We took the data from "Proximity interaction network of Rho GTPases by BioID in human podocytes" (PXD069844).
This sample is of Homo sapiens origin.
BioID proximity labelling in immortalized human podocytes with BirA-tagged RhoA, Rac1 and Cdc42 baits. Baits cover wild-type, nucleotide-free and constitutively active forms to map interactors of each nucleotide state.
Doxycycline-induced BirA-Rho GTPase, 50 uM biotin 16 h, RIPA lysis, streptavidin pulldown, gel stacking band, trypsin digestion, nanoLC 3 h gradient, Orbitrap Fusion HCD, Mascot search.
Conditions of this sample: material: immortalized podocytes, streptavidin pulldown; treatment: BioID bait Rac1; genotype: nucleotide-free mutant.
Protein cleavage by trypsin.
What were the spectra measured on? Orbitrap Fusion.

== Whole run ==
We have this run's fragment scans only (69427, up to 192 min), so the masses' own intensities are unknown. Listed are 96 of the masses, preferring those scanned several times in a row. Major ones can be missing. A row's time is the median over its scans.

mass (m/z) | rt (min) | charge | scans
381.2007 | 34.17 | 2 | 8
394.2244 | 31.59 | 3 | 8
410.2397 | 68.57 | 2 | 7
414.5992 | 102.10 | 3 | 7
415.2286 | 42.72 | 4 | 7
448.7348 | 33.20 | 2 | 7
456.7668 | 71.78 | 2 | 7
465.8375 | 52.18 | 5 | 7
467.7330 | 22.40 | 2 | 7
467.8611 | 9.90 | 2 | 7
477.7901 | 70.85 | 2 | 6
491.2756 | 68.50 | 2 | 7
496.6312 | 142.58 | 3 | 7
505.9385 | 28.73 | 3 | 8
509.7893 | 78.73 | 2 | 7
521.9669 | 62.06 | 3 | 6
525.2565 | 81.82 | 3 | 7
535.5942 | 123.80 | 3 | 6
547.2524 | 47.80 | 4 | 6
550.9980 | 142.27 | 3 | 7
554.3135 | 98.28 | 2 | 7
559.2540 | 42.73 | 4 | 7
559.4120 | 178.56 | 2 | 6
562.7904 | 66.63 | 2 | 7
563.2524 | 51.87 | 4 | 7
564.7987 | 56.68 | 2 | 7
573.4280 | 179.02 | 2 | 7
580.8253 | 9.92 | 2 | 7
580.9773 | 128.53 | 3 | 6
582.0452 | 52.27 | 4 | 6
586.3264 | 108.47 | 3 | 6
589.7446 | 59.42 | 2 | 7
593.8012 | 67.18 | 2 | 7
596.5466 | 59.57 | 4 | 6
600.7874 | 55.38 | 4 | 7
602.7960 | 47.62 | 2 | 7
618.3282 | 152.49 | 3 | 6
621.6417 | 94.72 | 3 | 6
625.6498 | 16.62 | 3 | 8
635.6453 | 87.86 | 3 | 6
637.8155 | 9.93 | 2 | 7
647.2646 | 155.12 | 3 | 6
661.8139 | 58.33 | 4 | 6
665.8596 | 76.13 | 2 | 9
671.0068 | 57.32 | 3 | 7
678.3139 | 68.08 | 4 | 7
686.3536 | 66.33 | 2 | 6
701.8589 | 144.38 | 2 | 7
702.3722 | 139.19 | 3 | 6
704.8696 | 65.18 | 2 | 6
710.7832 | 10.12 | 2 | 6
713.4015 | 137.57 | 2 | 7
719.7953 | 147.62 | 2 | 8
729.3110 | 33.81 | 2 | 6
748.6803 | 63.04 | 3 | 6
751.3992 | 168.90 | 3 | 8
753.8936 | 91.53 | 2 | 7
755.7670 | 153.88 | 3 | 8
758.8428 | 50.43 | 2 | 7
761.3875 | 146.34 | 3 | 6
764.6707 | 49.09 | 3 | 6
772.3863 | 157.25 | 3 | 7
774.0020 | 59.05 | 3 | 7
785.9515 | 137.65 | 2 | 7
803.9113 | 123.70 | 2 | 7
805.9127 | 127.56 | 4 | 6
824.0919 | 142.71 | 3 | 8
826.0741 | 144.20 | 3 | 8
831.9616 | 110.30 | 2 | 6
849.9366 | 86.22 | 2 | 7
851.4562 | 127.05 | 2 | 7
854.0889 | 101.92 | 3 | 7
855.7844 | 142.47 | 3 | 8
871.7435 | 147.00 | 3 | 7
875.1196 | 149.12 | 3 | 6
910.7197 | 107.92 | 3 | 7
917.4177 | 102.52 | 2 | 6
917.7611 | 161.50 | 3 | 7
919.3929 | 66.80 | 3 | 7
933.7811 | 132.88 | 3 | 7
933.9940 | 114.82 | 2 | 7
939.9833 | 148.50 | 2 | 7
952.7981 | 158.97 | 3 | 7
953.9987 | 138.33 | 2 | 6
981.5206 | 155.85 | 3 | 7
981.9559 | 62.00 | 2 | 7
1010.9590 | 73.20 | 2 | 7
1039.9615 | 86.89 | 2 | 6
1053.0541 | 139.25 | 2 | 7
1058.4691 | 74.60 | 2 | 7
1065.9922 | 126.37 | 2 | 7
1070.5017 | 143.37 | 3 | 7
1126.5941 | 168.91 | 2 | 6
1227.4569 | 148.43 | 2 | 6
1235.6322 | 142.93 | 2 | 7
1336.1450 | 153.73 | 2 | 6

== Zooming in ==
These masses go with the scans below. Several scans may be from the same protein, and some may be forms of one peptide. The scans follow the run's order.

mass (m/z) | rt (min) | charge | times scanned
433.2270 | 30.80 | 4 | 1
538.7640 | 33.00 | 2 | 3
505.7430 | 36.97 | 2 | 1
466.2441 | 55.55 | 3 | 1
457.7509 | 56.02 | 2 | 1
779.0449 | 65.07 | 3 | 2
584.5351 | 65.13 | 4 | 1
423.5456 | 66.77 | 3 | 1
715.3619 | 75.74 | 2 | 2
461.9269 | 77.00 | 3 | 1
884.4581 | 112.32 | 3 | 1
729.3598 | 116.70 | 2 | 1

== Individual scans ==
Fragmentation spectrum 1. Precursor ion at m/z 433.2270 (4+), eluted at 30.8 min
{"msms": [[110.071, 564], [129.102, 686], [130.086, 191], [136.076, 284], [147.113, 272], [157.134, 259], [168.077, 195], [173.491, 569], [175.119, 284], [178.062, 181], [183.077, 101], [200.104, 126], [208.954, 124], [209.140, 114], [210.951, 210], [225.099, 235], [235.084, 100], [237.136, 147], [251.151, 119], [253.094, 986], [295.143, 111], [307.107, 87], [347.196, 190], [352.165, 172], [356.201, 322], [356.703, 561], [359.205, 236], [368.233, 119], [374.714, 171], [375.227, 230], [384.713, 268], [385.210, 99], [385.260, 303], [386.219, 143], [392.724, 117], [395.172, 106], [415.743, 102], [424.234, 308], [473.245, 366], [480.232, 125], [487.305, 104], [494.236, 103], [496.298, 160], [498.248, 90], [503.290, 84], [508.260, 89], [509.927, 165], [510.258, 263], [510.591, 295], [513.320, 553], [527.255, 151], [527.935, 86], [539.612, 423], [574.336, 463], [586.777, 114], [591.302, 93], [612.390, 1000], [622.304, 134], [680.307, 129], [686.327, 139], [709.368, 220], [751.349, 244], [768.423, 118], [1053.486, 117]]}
Best candidate: IHQEGDALPGHSKPSR via the M+1 peak (0.85); else another sequence or form (0.15)
Protein: Lysine-rich nucleolar protein 1 (KNOP1, Q1ED39)
Identified fragments: H immonium (110.071) | y6++ M+1 (356.703) | y5 (574.336) | y6++ (356.201) | y8-H2O++ (424.234) | y1 (175.119) | y7++ (384.713) | b7 (751.349) | y3 (359.205) | y6-H2O++ (347.196) | b6 (680.307) | b2 (251.151) | y7 (768.423) | internal-HQE (395.172) | y4 (487.305) | b4 (508.260)

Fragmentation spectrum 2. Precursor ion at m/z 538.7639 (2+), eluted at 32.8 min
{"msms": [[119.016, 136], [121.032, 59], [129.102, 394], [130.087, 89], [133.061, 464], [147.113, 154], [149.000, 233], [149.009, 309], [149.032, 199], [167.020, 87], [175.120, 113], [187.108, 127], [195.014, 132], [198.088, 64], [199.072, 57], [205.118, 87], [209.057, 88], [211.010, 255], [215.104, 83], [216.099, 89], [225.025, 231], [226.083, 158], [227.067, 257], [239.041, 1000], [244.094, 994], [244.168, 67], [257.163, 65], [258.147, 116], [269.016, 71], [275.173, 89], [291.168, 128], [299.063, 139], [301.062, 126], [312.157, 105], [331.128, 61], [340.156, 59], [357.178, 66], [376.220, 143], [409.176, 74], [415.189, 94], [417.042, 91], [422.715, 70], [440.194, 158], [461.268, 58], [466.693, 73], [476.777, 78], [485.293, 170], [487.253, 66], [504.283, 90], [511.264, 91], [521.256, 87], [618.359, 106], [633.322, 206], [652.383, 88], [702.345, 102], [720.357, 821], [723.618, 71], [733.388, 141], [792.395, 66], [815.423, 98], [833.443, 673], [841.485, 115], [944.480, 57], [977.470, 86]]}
Best candidate: DQLSEQTQK (0.99)
Protein: Uveal autoantigen with coiled-coil domains and ankyrin repeats (UACA, Q9BZF9)
Identified fragments: b2 (244.094) | y6 (720.357) | y7 (833.443) | y1-H2O (129.102) | b2-NH3 (227.067) | y5 (633.322) | b2-H2O (226.083) | y1 (147.113) | y3 (376.220) | y2-NH3 (258.147) | y6-H2O (702.345) | y7-H2O (815.423) | y4 (504.283) | y1-NH3 (130.087) | a2 (216.099) | y2 (275.173) | b3 (357.178) | y4-NH3 (487.253) | y2-H2O (257.163) | b3-NH3 (340.156) | y8-NH3 (944.480)

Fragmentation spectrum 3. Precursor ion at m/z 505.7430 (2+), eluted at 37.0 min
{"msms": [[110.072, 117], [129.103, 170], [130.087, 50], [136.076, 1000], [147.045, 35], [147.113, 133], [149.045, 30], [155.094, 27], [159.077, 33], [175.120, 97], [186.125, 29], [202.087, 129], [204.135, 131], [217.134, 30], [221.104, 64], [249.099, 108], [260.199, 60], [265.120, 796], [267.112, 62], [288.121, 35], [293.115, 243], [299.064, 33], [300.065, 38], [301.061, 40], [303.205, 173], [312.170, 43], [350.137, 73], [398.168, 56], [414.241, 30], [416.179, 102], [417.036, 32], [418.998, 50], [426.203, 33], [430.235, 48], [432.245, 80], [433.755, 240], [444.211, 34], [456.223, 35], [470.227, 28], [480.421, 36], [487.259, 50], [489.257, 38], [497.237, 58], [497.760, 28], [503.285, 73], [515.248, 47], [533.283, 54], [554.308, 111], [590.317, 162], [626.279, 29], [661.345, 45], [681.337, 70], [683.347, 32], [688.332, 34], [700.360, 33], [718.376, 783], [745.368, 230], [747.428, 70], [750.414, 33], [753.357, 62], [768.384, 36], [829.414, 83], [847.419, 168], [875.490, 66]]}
Best candidate: YEGASAEVGK (0.99)
Protein: Uveal autoantigen with coiled-coil domains and ankyrin repeats (UACA, Q9BZF9)
Identified fragments: Y immonium (136.076) | a2 (265.120) | y8 (718.376) | b2 (293.115) | y3 (303.205) | y1-H2O (129.103) | y9 (847.419) | y6 (590.317) | y1 (147.113) | y2 (204.135) | y9-H2O (829.414) | y4 (432.245) | b3 (350.137) | y5 (503.285) | precursor-NH3++ (497.237) | y1-NH3 (130.087) | internal-SAE (288.121) | internal-AS (159.077) | y8-H2O (700.360) | y2-H2O (186.125)

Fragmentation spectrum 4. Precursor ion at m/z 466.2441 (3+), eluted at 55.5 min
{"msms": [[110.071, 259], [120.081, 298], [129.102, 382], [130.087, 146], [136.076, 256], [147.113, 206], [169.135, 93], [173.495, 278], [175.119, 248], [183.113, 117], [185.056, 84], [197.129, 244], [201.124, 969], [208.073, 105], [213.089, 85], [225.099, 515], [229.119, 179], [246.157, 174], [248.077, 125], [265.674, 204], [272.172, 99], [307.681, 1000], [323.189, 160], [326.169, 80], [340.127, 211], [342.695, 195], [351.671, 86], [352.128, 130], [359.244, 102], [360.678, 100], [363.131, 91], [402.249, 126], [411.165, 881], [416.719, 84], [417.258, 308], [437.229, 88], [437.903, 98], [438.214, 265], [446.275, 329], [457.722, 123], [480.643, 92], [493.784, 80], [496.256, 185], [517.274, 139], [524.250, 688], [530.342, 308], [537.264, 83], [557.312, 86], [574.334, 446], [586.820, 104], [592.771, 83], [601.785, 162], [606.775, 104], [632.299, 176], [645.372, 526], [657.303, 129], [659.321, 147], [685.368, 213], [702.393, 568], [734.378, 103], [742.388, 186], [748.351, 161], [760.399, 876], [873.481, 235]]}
Best candidate: SHDAIIDDLNRK (0.99)
Protein: Uveal autoantigen with coiled-coil domains and ankyrin repeats (UACA, Q9BZF9)
Identified fragments: b4 (411.165) | y6 (760.399) | b5 (524.250) | y5 (645.372) | b2 (225.099) | y1-H2O (129.102) | y3 (417.258) | y4 (530.342) | H immonium (110.071) | y7 (873.481) | b3 (340.127) | y1 (147.113) | y4++ (265.674) | y6-H2O (742.388) | a5 (496.256) | y5++ (323.189) | y1-NH3 (130.087) | y10++ (586.820) | y8++ (493.784)

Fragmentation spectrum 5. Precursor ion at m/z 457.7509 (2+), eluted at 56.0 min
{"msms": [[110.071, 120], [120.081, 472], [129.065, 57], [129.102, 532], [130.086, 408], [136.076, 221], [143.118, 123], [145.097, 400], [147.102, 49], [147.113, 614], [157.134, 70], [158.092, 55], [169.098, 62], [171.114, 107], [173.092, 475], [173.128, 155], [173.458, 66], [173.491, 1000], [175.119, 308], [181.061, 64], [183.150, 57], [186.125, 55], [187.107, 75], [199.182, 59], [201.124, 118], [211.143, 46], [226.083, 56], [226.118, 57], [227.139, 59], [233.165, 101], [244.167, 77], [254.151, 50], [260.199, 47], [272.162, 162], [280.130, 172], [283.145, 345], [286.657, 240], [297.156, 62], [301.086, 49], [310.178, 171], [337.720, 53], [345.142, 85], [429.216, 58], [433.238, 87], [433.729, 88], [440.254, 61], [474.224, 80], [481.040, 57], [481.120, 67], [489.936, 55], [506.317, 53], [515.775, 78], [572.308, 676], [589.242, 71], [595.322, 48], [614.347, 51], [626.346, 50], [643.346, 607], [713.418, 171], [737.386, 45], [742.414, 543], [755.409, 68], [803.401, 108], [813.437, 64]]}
Best candidate: TAVAPAQEK (0.99)
Protein: Treacle protein (TCOF1, Q13428)
Identified fragments: y5 (572.308) | y1 (147.113) | y6 (643.346) | y7 (742.414) | y1-H2O (129.102) | b2 (173.092) | y1-NH3 (130.086) | a2 (145.097) | y5++ (286.657) | b3 (272.162) | internal-AV-CO (143.118) | internal-AV (171.114) | a3 (244.167) | internal-PAQ (297.156) | internal-AP (169.098) | b5 (440.254) | b3-H2O (254.151)

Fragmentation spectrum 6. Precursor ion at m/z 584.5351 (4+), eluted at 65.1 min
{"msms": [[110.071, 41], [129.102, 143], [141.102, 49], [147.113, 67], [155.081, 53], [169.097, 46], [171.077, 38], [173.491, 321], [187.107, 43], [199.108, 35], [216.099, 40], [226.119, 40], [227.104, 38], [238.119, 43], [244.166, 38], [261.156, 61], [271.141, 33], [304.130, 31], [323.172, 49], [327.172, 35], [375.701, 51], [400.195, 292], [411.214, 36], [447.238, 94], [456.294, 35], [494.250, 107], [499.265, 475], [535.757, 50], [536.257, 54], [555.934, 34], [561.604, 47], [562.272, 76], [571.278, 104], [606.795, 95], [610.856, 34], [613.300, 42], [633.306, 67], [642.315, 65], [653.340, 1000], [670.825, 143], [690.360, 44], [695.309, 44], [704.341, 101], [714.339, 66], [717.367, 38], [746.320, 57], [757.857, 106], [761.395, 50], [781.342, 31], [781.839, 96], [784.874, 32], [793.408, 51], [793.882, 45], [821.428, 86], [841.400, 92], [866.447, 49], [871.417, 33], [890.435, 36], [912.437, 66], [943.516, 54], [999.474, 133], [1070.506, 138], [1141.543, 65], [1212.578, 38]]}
Best candidate: RQDVPGPASSGAAAASAHAADWNK (0.99)
Protein: Uveal autoantigen with coiled-coil domains and ankyrin repeats (UACA, Q9BZF9)
Identified fragments: b6 (653.340) | b4 (499.265) | b3 (400.195) | y14++ (670.825) | y1-H2O (129.102) | y10 (1070.506) | y9 (999.474) | y16++ (757.857) | y11++ (571.278) | y6 (704.341) | y12++ (606.795) | y3 (447.238) | y7 (841.400) | b8 (821.428) | y4 (562.272) | y5 (633.306) | y1 (147.113) | y8 (912.437) | y15++ (714.339) | y11 (1141.543) | y13++ (642.315) | y2 (261.156) | y10++ M+1 (536.257) | internal-PG (155.081) | b7++ (375.701) | y10++ (535.757) | internal-PGPA (323.172) | internal-PA-CO (141.102) | y18+++ (561.604) | internal-PA (169.097) | H immonium (110.071) | internal-SGA (216.099) | internal-GPA (226.119) | y12 (1212.578) | b8++ (411.214) | b6++ (327.172) | internal-GAAA (271.141)

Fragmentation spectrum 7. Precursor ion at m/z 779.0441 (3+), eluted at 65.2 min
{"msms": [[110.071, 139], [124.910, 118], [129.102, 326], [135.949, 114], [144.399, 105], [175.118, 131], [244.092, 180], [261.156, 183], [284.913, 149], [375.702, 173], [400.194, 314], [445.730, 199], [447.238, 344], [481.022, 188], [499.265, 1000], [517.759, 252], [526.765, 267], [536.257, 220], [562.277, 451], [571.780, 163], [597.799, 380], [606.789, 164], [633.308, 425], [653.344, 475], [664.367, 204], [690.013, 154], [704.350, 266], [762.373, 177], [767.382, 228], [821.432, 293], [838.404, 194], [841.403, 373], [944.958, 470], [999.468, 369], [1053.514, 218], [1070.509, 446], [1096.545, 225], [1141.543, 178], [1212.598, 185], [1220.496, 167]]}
The same neutral mass as scan 6, at another charge and at about the same time. The peaks in common include that scan's y5, y6, y7, y9, y10, y11, y12 and y12++.
Best candidate: RQDVPGPASSGAAAASAHAADWNK (0.99)
Protein: Uveal autoantigen with coiled-coil domains and ankyrin repeats (UACA, Q9BZF9)
Identified fragments: b4 (499.265) | b6 (653.344) | b21++ (944.958) | b12++ (562.277) | y10 (1070.509) | y5 (633.308) | b13++ (597.799) | y7 (841.403) | y9 (999.468) | y3 (447.238) | y1-H2O (129.102) | b3 (400.194) | b8 (821.432) | b11++ (526.765) | y6 (704.350) | b11-H2O++ (517.759) | b9-H2O++ (445.730) | y12 (1212.598) | y2 (261.156) | internal-QD (244.092) | y11 (1141.543) | b7++ (375.702) | y12++ (606.789) | H immonium (110.071)

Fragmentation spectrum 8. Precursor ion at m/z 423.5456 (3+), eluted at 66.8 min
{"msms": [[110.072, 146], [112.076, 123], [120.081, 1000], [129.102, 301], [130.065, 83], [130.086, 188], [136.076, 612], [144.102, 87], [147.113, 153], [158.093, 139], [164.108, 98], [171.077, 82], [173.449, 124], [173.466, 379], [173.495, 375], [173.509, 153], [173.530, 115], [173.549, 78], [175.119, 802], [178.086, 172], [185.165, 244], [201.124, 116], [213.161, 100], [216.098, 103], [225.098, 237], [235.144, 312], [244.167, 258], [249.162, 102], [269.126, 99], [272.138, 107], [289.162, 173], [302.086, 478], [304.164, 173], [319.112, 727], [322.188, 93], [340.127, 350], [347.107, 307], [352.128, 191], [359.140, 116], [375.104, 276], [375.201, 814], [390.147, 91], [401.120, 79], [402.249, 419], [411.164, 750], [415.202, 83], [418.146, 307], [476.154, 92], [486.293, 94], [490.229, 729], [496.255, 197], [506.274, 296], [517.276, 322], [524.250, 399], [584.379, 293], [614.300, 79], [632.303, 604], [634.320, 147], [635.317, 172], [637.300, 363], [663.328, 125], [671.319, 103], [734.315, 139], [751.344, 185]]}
Against scan 4, this peptide measures about 128.10 Da lighter. Recurring here: scan 4's b2, b3, b4 and b5. Shifted by that mass: scan 4's y3 to 289.162 (y2 here), y4 to 402.249 (y3 here), y5 to 517.276 (y4 here), y6 to 632.303 (y5 here).
Best candidate: SHDAIIDDLNR (0.99)
Protein: Uveal autoantigen with coiled-coil domains and ankyrin repeats (UACA, Q9BZF9)
Identified fragments: y1 (175.119) | b4 (411.164) | y5 (632.303) | y3 (402.249) | b5 (524.250) | b3 (340.127) | y4 (517.276) | b2 (225.098) | a5 (496.255) | y2 (289.162) | H immonium (110.072) | y1-NH3 (158.093) | y2-NH3 (272.138) | y5-H2O (614.300)

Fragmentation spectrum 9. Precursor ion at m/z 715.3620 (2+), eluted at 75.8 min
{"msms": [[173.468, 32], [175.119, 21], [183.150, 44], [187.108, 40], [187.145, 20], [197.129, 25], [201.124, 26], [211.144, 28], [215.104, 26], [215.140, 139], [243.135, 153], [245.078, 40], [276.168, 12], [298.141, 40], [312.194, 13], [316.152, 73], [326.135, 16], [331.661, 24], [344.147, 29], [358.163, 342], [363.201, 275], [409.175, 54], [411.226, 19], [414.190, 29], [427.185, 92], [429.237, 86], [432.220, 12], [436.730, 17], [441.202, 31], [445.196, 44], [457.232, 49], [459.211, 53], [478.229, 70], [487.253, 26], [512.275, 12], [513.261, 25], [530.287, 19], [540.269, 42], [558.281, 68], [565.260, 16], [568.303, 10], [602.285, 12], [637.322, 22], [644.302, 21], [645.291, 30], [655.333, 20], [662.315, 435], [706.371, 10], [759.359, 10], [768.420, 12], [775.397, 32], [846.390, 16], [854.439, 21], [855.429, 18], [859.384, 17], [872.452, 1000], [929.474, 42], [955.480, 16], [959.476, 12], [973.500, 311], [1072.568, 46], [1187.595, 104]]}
Best candidate: IEDVTPIPSDSTR (0.99)
Protein: Small ribosomal subunit protein uS11 (RPS14, P62263)
Identified fragments: y8 (872.452) | y6 (662.315) | b3 (358.163) | y9 (973.500) | y3 (363.201) | b2 (243.135) | a2 (215.140) | y11 (1187.595) | a4 (429.237) | internal-DVT (316.152) | y4 (478.229) | b5 (558.281) | b4 (457.232) | y10 (1072.568) | internal-EDVT (445.196) | internal-PI-CO (183.150) | b5-H2O (540.269) | internal-DV-CO (187.108) | internal-DVT-H2O (298.141) | internal-ED (245.078) | y7 (775.397) | y6-NH3 (645.291) | internal-EDV (344.147) | internal-PI (211.144) | y9++ (487.253) | internal-DV (215.104) | internal-VT (201.124) | y6++ (331.661) | b6-H2O (637.322) | y6-H2O (644.302) | y8-H2O (854.439) | y1 (175.119) | b6 (655.333) | a5 (530.287) | y8-NH3 (855.429) | y8++ (436.730) | internal-EDV-H2O (326.135) | y5 (565.260) | internal-TPI (312.194) | y2 (276.168) | b7 (768.420)

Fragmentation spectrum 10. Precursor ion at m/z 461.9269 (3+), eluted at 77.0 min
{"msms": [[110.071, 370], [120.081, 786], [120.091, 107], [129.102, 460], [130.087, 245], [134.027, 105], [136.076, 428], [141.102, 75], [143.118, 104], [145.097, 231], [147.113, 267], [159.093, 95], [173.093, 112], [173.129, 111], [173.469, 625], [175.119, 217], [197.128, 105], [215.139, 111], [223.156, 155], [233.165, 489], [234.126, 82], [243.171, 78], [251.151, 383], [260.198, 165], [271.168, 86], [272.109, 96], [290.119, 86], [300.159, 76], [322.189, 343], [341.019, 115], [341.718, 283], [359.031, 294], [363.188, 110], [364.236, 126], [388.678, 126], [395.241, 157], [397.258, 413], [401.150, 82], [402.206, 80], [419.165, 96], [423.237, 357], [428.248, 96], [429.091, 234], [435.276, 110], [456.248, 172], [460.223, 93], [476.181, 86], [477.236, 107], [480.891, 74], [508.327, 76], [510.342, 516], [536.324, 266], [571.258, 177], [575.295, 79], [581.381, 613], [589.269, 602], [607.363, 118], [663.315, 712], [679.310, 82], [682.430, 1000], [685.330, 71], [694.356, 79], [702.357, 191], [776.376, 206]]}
Best candidate: C[+58.0055]KELGITALHIK (0.99)
Protein: Small ribosomal subunit protein uS11 (RPS14, P62263)
Identified fragments: y6 (682.430) | y5 (581.381) | b5 (589.269) | y4 (510.342) | y1-H2O (129.102) | y3 (397.258) | H immonium (110.071) | internal-TALH (423.237) | internal-ALH (322.189) | y6++ (341.718) | y1 (147.113) | y1-NH3 (130.087) | b6 (702.357) | b5-H2O (571.258) | y2 (260.198) | internal-LHI (364.236) | internal-ALHI (435.276) | a1 (134.027) | b3 (419.165) | b2-H2O (272.109) | b2 (290.119) | b3-H2O (401.150) | b7++ (402.206) | y2-NH3 (243.171) | internal-ELG (300.159) | b6-NH3 (685.330)

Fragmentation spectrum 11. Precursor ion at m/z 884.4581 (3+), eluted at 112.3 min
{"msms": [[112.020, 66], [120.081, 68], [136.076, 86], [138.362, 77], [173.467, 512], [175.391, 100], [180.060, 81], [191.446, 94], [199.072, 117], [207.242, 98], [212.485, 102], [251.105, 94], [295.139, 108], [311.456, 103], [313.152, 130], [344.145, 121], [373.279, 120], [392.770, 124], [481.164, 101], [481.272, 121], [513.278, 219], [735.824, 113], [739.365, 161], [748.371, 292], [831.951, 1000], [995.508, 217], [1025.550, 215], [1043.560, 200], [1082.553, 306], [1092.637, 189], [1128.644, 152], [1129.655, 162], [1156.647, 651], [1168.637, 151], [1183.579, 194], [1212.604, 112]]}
Best candidate: SM[+15.9949]LRPLELSLPSQTSYSENEILK (0.90)
Protein: Uveal autoantigen with coiled-coil domains and ankyrin repeats (UACA, Q9BZF9)
Identified fragments: b10 (1156.647) | y9 (1082.553) | y13++ (748.371) | b9-H2O++ (513.278) | y8 (995.508) | b9-H2O (1025.550) | b9 (1043.560) | y10 (1183.579) | a10 M+1 (1129.655) | y13-H2O++ (739.365) | a10 (1128.644) | internal-PSQ (313.152) | y3 (373.279) | internal-PSQ-H2O (295.139) | Y immonium (136.076)

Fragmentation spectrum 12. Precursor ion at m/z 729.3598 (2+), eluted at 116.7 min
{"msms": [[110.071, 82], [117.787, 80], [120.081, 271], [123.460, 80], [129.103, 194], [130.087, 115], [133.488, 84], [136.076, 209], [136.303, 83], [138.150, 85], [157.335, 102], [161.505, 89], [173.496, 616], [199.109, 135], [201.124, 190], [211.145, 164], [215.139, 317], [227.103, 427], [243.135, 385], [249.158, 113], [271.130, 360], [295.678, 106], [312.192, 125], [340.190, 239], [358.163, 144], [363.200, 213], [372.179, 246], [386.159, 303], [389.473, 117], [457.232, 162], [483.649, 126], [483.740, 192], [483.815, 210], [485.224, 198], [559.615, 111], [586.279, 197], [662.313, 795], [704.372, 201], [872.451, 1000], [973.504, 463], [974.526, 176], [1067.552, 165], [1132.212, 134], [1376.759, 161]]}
Against scan 9, this peptide measures about 28.00 Da heavier. The peaks in common include scan 9's y3, y6, y8 and y9. Moved by the same mass: scan 9's b2 to 271.130, b3 to 386.159, b4 to 485.224, b5 to 586.279.
Best candidate: [+27.9949]-IEDVTPIPSDSTR (0.85); else another sequence or form (0.15)
Protein: Small ribosomal subunit protein uS11 (RPS14, P62263)
Identified fragments: y8 (872.451) | y6 (662.313) | y9 (973.504) | a2 (243.135) | b2 (271.130) | b3 (386.159) | y3 (363.200) | b4 (485.224) | b5 (586.279) | internal-VT (201.124) | internal-PI (211.145) | a4 (457.232) | a3 (358.163) | internal-TP (199.109) | internal-TPI (312.192)

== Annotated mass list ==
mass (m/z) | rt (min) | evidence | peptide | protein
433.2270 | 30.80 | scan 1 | IHQEGDALPGHSKPSR via the M+1 peak | KNOP1
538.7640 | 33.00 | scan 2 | DQLSEQTQK | UACA
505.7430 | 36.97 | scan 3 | YEGASAEVGK | UACA
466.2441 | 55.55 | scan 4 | SHDAIIDDLNRK | UACA
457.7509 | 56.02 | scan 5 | TAVAPAQEK | TCOF1
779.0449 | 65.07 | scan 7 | RQDVPGPASSGAAAASAHAADWNK | UACA
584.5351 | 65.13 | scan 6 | RQDVPGPASSGAAAASAHAADWNK | UACA
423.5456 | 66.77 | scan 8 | SHDAIIDDLNR | UACA
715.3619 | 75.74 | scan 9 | IEDVTPIPSDSTR | RPS14
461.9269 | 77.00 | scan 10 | C[+58.0055]KELGITALHIK | RPS14
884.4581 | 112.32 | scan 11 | SM[+15.9949]LRPLELSLPSQTSYSENEILK | UACA
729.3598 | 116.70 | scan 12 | [+27.9949]-IEDVTPIPSDSTR | RPS14

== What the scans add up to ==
- Scans 2, 3, 4, 6, 7, 8 and 11: 6 peptides of Uveal autoantigen with coiled-coil domains and ankyrin repeats (UACA, Q9BZF9). These scans cover residues 10-33, 421-443, 553-562, 756-767 and 1007-1015 of its 1416 residues.
- Scans 9, 10 and 12: 2 peptides of Small ribosomal subunit protein uS11 (RPS14, P62263). These scans cover residues 85-96 and 129-141 of its 151 residues.